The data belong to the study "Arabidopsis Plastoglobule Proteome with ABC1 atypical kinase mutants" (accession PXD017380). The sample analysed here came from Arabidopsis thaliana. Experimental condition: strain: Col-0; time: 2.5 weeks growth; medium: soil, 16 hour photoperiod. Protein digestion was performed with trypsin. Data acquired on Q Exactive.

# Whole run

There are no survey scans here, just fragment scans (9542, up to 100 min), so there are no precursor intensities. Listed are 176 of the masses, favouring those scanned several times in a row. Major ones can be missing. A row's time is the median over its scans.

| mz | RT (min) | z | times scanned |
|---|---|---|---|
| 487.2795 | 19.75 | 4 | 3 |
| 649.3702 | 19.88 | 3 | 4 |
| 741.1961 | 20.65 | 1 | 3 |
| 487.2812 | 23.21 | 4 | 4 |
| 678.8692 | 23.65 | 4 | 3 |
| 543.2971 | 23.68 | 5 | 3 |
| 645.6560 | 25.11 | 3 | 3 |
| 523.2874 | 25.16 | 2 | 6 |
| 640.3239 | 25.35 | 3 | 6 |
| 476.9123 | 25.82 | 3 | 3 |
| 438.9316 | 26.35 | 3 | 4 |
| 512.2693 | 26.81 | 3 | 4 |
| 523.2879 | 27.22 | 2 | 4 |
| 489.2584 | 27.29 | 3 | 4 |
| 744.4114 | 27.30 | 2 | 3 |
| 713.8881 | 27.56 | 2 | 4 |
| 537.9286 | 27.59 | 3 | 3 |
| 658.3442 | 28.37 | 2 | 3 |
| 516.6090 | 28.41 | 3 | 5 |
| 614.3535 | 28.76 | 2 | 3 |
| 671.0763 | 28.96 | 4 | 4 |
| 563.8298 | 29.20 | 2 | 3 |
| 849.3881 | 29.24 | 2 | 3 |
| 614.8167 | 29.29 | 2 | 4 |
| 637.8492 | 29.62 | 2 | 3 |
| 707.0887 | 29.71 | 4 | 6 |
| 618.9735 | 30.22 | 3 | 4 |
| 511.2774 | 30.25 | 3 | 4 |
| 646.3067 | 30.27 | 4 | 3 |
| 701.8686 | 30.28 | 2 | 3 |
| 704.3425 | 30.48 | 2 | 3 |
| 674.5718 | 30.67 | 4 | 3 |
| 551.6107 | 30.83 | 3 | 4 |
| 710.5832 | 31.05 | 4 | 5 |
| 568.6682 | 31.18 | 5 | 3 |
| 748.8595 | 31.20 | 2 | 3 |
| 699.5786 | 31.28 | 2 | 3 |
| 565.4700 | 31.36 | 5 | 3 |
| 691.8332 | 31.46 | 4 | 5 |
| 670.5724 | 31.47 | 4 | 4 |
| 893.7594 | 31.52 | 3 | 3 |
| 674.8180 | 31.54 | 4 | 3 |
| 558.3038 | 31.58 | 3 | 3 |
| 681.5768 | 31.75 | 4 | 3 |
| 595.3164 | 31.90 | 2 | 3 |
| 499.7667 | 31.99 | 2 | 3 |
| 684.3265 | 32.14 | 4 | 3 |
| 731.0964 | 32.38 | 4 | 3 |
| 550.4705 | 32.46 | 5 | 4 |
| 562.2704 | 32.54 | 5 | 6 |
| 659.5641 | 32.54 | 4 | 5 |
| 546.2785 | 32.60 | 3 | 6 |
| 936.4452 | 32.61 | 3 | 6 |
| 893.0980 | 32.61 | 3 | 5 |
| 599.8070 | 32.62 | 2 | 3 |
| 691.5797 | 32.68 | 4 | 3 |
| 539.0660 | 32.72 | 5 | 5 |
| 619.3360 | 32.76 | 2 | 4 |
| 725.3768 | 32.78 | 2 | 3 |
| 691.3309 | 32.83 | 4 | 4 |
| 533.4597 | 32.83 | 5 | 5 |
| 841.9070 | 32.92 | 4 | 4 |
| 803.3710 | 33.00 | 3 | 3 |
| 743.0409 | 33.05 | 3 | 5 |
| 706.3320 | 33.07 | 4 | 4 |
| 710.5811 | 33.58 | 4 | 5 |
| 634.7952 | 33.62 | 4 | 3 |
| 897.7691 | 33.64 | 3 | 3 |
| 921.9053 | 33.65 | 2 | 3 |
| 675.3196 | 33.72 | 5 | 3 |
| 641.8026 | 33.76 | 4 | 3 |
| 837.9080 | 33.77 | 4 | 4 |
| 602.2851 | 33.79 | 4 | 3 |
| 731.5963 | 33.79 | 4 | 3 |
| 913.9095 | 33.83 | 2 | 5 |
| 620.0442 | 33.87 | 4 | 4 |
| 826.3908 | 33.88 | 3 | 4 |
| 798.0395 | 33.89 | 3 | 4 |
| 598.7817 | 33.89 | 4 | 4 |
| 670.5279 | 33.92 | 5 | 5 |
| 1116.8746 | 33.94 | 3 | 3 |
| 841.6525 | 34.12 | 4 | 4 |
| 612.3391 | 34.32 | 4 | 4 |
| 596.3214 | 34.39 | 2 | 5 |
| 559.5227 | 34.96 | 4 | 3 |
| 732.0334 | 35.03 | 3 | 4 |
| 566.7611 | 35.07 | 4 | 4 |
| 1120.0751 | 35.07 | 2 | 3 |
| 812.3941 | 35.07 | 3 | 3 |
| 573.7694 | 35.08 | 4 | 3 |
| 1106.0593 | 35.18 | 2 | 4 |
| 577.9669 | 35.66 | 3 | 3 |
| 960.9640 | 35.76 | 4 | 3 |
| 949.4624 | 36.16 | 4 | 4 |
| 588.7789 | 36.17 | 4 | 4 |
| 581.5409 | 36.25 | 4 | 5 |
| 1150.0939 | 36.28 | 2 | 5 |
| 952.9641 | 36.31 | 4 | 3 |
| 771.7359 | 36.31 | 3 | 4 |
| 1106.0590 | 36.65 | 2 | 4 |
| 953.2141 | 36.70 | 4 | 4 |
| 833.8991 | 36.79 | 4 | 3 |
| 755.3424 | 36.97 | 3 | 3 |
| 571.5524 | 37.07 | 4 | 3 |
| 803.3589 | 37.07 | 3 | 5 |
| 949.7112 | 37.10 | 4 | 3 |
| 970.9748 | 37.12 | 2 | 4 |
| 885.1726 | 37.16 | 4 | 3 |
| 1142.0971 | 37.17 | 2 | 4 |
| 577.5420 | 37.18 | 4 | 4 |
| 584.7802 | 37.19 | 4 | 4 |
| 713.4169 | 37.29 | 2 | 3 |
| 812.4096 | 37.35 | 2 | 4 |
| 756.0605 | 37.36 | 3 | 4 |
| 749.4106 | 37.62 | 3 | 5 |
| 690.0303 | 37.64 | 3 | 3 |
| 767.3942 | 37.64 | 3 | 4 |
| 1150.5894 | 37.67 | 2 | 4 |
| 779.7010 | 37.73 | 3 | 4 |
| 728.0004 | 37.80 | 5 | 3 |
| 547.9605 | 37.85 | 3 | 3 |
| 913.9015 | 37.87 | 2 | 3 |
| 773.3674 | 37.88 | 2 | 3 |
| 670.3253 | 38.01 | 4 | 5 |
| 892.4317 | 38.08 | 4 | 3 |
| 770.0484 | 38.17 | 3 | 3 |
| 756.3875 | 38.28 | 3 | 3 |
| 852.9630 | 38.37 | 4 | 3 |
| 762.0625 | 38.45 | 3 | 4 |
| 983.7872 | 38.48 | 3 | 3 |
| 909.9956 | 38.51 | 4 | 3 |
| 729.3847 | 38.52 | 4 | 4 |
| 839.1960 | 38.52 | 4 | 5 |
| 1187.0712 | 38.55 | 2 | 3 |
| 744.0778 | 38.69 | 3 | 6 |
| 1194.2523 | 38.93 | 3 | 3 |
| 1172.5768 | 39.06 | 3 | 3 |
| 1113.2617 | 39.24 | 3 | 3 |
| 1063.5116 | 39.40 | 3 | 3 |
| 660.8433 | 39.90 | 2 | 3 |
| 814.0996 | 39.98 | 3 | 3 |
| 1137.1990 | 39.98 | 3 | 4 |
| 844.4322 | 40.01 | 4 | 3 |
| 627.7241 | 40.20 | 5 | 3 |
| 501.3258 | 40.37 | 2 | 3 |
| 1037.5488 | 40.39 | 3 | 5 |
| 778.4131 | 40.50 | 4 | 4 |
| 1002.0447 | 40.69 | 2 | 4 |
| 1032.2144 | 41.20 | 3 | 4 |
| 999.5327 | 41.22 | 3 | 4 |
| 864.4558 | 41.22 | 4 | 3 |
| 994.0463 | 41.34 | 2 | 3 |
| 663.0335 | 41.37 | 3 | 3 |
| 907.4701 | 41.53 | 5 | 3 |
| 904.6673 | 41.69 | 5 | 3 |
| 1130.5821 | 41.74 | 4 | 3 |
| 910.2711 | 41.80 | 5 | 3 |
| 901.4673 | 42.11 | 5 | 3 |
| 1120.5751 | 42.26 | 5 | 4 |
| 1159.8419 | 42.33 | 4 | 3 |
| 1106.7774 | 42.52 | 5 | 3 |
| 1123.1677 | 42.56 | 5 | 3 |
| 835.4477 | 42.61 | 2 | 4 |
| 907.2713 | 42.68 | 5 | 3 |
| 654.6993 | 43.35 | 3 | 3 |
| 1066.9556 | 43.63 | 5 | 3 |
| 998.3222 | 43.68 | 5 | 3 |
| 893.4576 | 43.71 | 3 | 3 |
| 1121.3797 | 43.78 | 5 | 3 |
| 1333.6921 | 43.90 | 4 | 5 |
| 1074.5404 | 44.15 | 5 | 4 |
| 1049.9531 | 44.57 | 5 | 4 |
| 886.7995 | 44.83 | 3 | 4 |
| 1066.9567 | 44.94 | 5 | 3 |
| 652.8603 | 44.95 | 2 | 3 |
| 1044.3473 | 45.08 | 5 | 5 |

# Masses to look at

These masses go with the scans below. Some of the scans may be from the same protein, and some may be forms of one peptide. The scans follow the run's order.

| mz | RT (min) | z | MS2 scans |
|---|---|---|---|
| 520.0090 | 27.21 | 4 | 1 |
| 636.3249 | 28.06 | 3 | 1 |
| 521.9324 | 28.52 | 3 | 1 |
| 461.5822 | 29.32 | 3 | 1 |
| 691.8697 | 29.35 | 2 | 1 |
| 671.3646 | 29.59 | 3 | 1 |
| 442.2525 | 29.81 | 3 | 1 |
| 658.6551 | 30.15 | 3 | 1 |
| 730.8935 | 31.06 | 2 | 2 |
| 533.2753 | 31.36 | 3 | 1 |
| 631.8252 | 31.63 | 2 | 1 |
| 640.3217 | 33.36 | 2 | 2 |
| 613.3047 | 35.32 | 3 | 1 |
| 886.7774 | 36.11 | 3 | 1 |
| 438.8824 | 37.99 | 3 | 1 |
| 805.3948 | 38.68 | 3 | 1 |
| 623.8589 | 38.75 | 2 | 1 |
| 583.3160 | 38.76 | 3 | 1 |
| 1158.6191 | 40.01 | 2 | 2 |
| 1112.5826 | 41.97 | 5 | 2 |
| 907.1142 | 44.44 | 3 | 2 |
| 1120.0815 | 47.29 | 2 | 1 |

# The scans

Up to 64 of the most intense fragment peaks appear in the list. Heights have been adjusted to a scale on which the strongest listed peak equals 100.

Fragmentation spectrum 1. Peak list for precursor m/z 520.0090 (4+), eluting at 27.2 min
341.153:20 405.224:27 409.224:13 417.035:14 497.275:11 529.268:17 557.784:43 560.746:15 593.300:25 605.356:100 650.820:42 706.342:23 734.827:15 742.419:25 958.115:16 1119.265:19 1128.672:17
Interpreted peaks:
| m/z | ion |
|---|---|
| 605.356 | y5 |
| 557.784 | y10(2+) |
| 650.820 | y12(2+) |
| 405.224 | int AHPV |
| 742.419 | y6 |
| 593.300 | y11(2+) |
| 706.342 | y13-NH3(2+) |
| 529.268 | y9(2+) |
| 409.224 | y3 |
| 497.275 | y9-CH4SO(2+) |
Top hit: IYQFPQDAGPM(+15.99)AHPVRPH
Match confidence: 75%
Other possibilities: IYQFPQDAGP(+15.99)MAHPVRPH (10%)
The doubt is over which residue is modified.

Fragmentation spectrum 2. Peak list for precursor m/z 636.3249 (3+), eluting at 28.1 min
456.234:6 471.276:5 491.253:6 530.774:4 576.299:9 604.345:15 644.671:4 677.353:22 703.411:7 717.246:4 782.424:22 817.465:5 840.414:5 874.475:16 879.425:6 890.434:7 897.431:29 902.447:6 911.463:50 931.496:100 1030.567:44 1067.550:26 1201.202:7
Interpreted peaks:
| m/z | ion |
|---|---|
| 911.463 | b9 |
| 897.431 | y9 |
| 1067.550 | b11 |
| 782.424 | b8 |
| 677.353 | y7 |
| 576.299 | y6 |
| 879.425 | y9-H2O |
| 456.234 | b9(2+) |
| 840.414 | y8 |
| 471.276 | b5 |
Top hit: SGGIRPVDEVGYTGTGDVK
Match confidence: 90%

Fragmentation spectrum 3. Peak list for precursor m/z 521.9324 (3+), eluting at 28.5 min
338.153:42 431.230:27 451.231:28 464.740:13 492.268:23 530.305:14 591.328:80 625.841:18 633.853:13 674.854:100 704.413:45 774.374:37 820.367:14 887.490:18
Interpreted peaks:
| m/z | ion |
|---|---|
| 674.854 | y12(2+) |
| 774.374 | y7 |
| 431.230 | y4 |
| 530.305 | y5 |
Top hit: SQFEGLKDEVAQGR
Match confidence: 90%

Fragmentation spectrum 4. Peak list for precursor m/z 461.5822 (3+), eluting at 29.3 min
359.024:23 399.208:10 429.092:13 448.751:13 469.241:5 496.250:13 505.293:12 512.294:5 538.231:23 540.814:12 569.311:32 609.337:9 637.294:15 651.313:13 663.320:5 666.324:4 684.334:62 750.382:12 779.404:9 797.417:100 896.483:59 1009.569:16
Interpreted peaks:
| m/z | ion |
|---|---|
| 797.417 | y7 |
| 684.334 | y6 |
| 896.483 | y8 |
| 569.311 | y5 |
| 1009.569 | y9 |
| 448.751 | y8(2+) |
| 540.814 | y10(2+) |
| 505.293 | y9(2+) |
| 399.208 | y7(2+) |
| 779.404 | y7-H2O |
| 469.241 | b6-H2O |
| 666.324 | y6-H2O |
Top hit: GSSAALVLDGHDLK
Match confidence: 90%

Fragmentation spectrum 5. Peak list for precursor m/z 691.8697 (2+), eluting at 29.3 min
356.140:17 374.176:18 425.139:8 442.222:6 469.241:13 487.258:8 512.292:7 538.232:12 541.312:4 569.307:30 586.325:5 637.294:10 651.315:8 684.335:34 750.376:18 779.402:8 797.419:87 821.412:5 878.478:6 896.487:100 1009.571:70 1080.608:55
Same neutral mass as scan 4, at another charge and at about the same time. Shared peaks include that scan's y5, y6, y7, y8 and y9.
Interpreted peaks:
| m/z | ion |
|---|---|
| 896.487 | y8 |
| 797.419 | y7 |
| 1009.571 | y9 |
| 1080.608 | y10 |
| 684.335 | y6 |
| 569.307 | y5 |
| 469.241 | b6-H2O |
| 487.258 | b6 |
| 779.402 | y7-H2O |
| 512.292 | y4 |
| 878.478 | y8-H2O |
| 586.325 | b7 |
Top hit: GSSAALVLDGHDLK
Match confidence: 99%

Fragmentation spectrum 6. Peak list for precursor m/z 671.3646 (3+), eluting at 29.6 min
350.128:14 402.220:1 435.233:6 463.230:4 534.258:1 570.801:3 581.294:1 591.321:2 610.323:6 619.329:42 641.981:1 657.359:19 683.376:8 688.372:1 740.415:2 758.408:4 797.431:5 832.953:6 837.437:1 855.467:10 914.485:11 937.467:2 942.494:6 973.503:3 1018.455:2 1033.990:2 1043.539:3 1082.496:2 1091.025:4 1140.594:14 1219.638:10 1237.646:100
Interpreted peaks:
| m/z | ion |
|---|---|
| 1237.646 | y13 |
| 619.329 | y13(2+) |
| 657.359 | y7 |
| 1140.594 | y12 |
| 914.485 | y18(2+) |
| 855.467 | y9 |
| 1219.638 | y13-H2O |
| 683.376 | y14(2+) |
| 832.953 | y17(2+) |
| 942.494 | y10 |
| 610.323 | y13-H2O(2+) |
| 797.431 | y16(2+) |
| 758.408 | y8 |
| 570.801 | y12(2+) |
| 1043.539 | y11 |
| 534.258 | b5 |
| 581.294 | int PPTSPT |
Top hit: AIYADLKPPTSPTPASTGPK
Match confidence: 99%

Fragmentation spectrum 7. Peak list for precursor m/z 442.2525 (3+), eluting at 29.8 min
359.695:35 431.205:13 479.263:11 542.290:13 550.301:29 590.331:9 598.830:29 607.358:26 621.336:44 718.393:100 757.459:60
Interpreted peaks:
| m/z | ion |
|---|---|
| 718.393 | y6 |
| 621.336 | y5 |
| 359.695 | y6(2+) |
| 598.830 | y10(2+) |
| 550.301 | y4 |
| 607.358 | b5 |
| 542.290 | y9(2+) |
| 479.263 | int LLDH |
| 590.331 | b5-NH3 |
Top hit: KLLDHPAFDLR
Match confidence: 99%

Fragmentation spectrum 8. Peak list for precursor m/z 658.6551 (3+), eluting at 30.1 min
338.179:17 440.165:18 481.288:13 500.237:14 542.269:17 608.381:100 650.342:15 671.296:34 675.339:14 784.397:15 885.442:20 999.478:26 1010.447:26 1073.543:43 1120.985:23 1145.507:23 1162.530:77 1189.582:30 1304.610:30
Interpreted peaks:
| m/z | ion |
|---|---|
| 1162.530 | y9 |
| 671.296 | y5 |
| 1304.610 | y11 |
| 999.478 | y8 |
| 1145.507 | y9-NH3 |
| 885.442 | y7 |
| 784.397 | y6 |
| 500.237 | y8(2+) |
Top hit: ALVEQEAAYNTLEEEHK
Match confidence: 90%

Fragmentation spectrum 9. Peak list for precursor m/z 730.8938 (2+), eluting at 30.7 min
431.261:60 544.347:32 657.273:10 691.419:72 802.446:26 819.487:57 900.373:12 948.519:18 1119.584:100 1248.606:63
Interpreted peaks:
| m/z | ion |
|---|---|
| 1119.584 | y9 |
| 1248.606 | y10 |
| 802.446 | y6 |
Top hit: IVETESQVWTLR
Match confidence: 75%

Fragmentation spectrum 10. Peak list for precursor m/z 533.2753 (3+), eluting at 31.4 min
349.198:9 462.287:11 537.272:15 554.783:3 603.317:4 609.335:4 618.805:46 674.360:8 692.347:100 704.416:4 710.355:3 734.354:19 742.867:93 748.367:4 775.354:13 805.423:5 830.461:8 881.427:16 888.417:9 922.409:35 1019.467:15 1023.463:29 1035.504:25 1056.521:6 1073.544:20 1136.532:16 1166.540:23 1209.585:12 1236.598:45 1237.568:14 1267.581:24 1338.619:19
Interpreted peaks:
| m/z | ion |
|---|---|
| 692.347 | y11(2+) |
| 742.867 | y12(2+) |
| 618.805 | y10(2+) |
| 1236.598 | y10 |
| 1073.544 | y9 |
| 734.354 | y12-NH3(2+) |
| 1136.532 | b9 |
| 537.272 | y9(2+) |
| 674.360 | y6 |
| 830.461 | y7 |
| 1056.521 | y9-NH3 |
Top hit: ITFYQDRPDIMAK
Match confidence: 99%

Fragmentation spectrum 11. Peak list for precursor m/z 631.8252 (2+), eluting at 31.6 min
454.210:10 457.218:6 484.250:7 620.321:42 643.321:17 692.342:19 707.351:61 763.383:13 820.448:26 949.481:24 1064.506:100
Interpreted peaks:
| m/z | ion |
|---|---|
| 1064.506 | y9 |
| 707.351 | y6 |
| 620.321 | y5 |
| 949.481 | y8 |
Top hit: VVDELSPSNFR
Match confidence: 90%

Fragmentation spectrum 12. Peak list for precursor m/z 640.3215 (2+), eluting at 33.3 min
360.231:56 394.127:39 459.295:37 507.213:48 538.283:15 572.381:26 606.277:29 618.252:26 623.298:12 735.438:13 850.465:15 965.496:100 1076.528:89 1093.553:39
Interpreted peaks:
| m/z | ion |
|---|---|
| 965.496 | y8 |
| 1076.528 | y9-NH3 |
| 360.231 | y3 |
| 507.213 | int DDYL |
| 394.127 | int DDY |
| 1093.553 | y9 |
| 459.295 | y4 |
| 572.381 | y5 |
| 538.283 | y9-H2O(2+) |
| 850.465 | y7 |
| 735.438 | y6 |
Top hit: WQDDYLVVNK
Match confidence: 99%

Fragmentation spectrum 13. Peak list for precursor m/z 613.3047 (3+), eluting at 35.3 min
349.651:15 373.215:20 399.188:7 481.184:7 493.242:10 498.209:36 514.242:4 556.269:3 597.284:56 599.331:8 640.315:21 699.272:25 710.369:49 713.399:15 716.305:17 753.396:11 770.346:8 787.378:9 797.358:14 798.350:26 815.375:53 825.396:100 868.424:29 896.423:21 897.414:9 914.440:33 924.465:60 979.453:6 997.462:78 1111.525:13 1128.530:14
Interpreted peaks:
| m/z | ion |
|---|---|
| 825.396 | y6 |
| 924.465 | y7 |
| 597.284 | y4 |
| 815.375 | b7 |
| 710.369 | y5 |
| 914.440 | b8 |
| 798.350 | b7-NH3 |
| 699.272 | b6-NH3 |
| 896.423 | b8-H2O |
| 716.305 | b6 |
| 349.651 | b6-H2O(2+) |
| 1128.530 | b10 |
| 797.358 | b7-H2O |
| 897.414 | b8-NH3 |
| 787.378 | a7 |
| 481.184 | y3-NH3 |
| 399.188 | b7-H2O(2+) |
| 514.242 | b4 |
Top hit: QTFHSDVVVDLVC(+57.02)YR
Match confidence: 99%

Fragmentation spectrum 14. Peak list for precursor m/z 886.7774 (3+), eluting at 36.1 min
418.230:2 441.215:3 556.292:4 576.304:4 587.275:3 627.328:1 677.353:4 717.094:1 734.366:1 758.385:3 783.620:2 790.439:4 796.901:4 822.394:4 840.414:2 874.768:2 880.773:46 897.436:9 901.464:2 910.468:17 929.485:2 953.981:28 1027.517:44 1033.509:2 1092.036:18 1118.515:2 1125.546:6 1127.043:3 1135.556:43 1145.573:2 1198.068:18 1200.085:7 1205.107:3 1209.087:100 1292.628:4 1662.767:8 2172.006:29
Compared with scan 2, this peptide measures about 751.36 Da heavier. Shared peaks include that scan's y6, y7, y8 and y9.
Interpreted peaks:
| m/z | ion |
|---|---|
| 1209.087 | y23(2+) |
| 880.773 | precursor-H2O(3+) |
| 1027.517 | y20(2+) |
| 1135.556 | y22(2+) |
| 953.981 | y19(2+) |
| 1092.036 | y21(2+) |
| 1198.068 | b23-H2O(2+) |
| 910.468 | y18(2+) |
| 897.436 | y9 |
| 1200.085 | y23-H2O(2+) |
| 1125.546 | y11 |
| 822.394 | y8-H2O |
| 677.353 | y7 |
| 576.304 | y6 |
| 796.901 | y15(2+) |
| 1127.043 | y22-NH3(2+) |
| 758.385 | b14-H2O(2+) |
| 1033.509 | b19-NH3(2+) |
| 901.464 | y18-H2O(2+) |
| 418.230 | y4 |
| 840.414 | y8 |
Top hit: QIFSEFSGGIRPVDEVGYTGTGDVK
Match confidence: 99%

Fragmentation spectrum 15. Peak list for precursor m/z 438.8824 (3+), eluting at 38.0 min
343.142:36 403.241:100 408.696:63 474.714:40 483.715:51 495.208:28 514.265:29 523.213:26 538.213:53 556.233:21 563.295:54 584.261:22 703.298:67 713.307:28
Interpreted peaks:
| m/z | ion |
|---|---|
| 703.298 | y5 |
| 408.696 | y6(2+) |
| 538.213 | y4-H2O |
| 343.142 | y5-H2O(2+) |
| 556.233 | y4 |
Top hit: AQLGEIFELDR plus an aluminium ion in place of three protons (+23.958 Da), site not determined
Match confidence: 40%

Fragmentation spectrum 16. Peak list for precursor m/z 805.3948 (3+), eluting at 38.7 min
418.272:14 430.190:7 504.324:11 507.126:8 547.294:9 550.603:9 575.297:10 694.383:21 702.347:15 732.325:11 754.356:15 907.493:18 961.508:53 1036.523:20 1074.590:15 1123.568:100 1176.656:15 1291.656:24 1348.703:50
Interpreted peaks:
| m/z | ion |
|---|---|
| 1123.568 | y10 |
| 694.383 | y6 |
| 1036.523 | y9 |
| 907.493 | y8 |
| 702.347 | b6 |
| 418.272 | y4 |
Top hit: AQLEM(+15.99)IM(+15.99)SANGLSENVFEIASK
Match confidence: 90%

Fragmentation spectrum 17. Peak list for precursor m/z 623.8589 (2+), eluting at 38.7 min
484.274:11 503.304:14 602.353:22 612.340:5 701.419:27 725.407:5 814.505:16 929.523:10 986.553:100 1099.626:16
Interpreted peaks:
| m/z | ion |
|---|---|
| 986.553 | y9 |
| 701.419 | y6 |
| 602.353 | y5 |
| 1099.626 | y10 |
| 814.505 | y7 |
| 929.523 | y8 |
Top hit: FLGDIVVQLDK
Match confidence: 99%

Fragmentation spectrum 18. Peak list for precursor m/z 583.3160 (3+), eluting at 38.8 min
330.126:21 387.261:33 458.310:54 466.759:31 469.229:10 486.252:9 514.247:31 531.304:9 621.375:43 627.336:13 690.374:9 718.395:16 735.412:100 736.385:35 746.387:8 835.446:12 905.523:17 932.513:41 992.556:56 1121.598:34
Interpreted peaks:
| m/z | ion |
|---|---|
| 735.412 | y6 |
| 992.556 | y9 |
| 458.310 | y4 |
| 621.375 | y5 |
| 1121.598 | y10 |
| 514.247 | b5 |
| 905.523 | y8 |
| 718.395 | y6-NH3 |
| 627.336 | b6 |
Top hit: AEEALIESGLNYAIVR
Match confidence: 99%

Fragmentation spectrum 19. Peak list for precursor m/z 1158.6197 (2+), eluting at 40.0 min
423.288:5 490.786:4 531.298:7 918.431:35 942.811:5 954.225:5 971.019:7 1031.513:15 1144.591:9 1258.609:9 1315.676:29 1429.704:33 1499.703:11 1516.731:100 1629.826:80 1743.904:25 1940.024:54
Interpreted peaks:
| m/z | ion |
|---|---|
| 1516.731 | y15 |
| 1629.826 | y16 |
| 918.431 | y9 |
| 1429.704 | y14 |
| 1315.676 | y13 |
| 1031.513 | y10 |
| 1499.703 | y15-NH3 |
| 1144.591 | y11 |
| 531.298 | y5 |
Top hit: TLYPVLLSNGNLISQGDIEGGR
Match confidence: 90%

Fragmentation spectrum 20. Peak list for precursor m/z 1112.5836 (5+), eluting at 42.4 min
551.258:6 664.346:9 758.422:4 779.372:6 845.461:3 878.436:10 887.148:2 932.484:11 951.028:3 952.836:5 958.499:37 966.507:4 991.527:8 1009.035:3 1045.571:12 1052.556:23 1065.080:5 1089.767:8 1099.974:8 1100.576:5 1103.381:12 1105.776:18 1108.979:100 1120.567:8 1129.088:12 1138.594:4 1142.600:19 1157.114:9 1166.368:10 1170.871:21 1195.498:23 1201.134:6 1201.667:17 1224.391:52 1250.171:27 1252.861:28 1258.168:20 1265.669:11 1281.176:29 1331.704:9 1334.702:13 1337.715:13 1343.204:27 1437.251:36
Interpreted peaks: nothing assigned
Top hit: no reliable match

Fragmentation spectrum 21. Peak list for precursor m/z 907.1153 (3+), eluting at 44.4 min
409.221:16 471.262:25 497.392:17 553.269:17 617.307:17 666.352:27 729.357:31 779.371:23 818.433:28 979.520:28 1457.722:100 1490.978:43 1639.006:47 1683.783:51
Interpreted peaks:
| m/z | ion |
|---|---|
| 1457.722 | y12 |
| 1683.783 | y14-H2O |
| 729.357 | y12(2+) |
| 979.520 | y8 |
| 666.352 | y5 |
| 471.262 | b5 |
| 617.307 | b6-NH3 |
| 553.269 | y4 |
Top hit: NTALAYLASLEDPAYM(+15.99)ELALNEYK
Match confidence: 90%

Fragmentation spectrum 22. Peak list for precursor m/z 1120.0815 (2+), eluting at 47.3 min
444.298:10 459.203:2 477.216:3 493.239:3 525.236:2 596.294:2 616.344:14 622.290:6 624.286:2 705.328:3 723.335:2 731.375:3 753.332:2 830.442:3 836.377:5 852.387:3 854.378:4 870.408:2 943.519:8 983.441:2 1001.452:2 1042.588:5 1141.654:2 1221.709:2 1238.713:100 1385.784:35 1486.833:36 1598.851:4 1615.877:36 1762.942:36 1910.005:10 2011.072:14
Interpreted peaks:
| m/z | ion |
|---|---|
| 1238.713 | y12 |
| 1486.833 | y14 |
| 1762.942 | y16 |
| 1615.877 | y15 |
| 1385.784 | y13 |
| 616.344 | y6 |
| 2011.072 | y18 |
| 444.298 | y4 |
| 1910.005 | y17 |
| 943.519 | y9 |
| 622.290 | int PTFFE |
| 836.377 | b7-H2O |
| 1042.588 | y10 |
| 854.378 | b7 |
| 1598.851 | y15-NH3 |
| 731.375 | y7 |
| 830.442 | y8 |
| 477.216 | b4 |
| 723.335 | int PTFFET |
| 1001.452 | b8 |
| 753.332 | b6 |
| 983.441 | b8-H2O |
| 459.203 | b4-H2O |
| 624.286 | b5 |
| 596.294 | a5 |
| 525.236 | int TFFE |
| 1141.654 | y11 |
Top hit: MPTFFETFPVVLVDGDGIVR
Match confidence: 99%

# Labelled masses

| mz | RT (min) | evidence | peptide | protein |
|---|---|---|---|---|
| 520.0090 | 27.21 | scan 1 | IYQFPQDAGPM(+15.99)AHPVRPH (site uncertain) | MPA1 |
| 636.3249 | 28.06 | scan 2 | SGGIRPVDEVGYTGTGDVK | 2-oxoglutarate dehydrogenase, mitochondrial (F4IWV2) |
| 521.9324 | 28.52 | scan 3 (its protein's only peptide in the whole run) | SQFEGLKDEVAQGR | GRIP (rests on one peptide) |
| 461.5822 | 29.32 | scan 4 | GSSAALVLDGHDLK | MPA1 |
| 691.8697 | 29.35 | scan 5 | GSSAALVLDGHDLK | MPA1 |
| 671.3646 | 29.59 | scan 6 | AIYADLKPPTSPTPASTGPK | TIC62 |
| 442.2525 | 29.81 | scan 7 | KLLDHPAFDLR | MPA1 |
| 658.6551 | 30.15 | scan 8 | ALVEQEAAYNTLEEEHK | CIP1 |
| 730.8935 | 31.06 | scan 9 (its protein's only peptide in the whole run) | IVETESQVWTLR (uncertain) | FRIGIDA, if the peptide is right (rests on one peptide) |
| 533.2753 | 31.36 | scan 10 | ITFYQDRPDIMAK | MPA1 |
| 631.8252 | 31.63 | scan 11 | VVDELSPSNFR | PXM16 |
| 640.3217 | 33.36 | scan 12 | WQDDYLVVNK | MPA1 |
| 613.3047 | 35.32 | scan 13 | QTFHSDVVVDLVC(+57.02)YR | 2-oxoglutarate dehydrogenase, mitochondrial (F4IWV2) |
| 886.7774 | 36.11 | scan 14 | QIFSEFSGGIRPVDEVGYTGTGDVK | 2-oxoglutarate dehydrogenase, mitochondrial (F4IWV2) |
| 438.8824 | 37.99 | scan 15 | AQLGEIFELDR, carrying an aluminium ion in place of three protons (+23.958 Da) at an undetermined site (only a guess) | psbB, if the peptide is right |
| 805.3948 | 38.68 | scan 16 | AQLEM(+15.99)IM(+15.99)SANGLSENVFEIASK | MPA1 |
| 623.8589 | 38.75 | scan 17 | FLGDIVVQLDK | MPA1 |
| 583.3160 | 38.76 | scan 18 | AEEALIESGLNYAIVR | TIC62 |
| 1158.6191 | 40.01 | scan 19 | TLYPVLLSNGNLISQGDIEGGR | MPA1 |
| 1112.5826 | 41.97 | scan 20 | unlabelled | - |
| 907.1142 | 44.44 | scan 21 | NTALAYLASLEDPAYM(+15.99)ELALNEYK | MPA1 |
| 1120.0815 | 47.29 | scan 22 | MPTFFETFPVVLVDGDGIVR | psbB |

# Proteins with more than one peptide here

- Scans 1, 4, 5, 7, 10, 12, 16, 17, 19 and 21: 9 peptides of Puromycin-sensitive aminopeptidase (MPA1, Q8H0S9). These scans cover residues 47-60, 132-144, 154-175, 354-371, 695-718, 752-761, 780-790, 819-829 and 858-879 of its 883 residues.
- Scans 2, 13 and 14: 3 peptides of 2-oxoglutarate dehydrogenase, mitochondrial (At3g55410, F4IWV2). These scans cover residues 313-337 and 483-497 of its 1017 residues.
- Scans 6 and 18: 2 peptides of Protein TIC 62, chloroplastic (TIC62, Q8H0U5). These scans cover residues 237-252 and 537-556 of its 641 residues.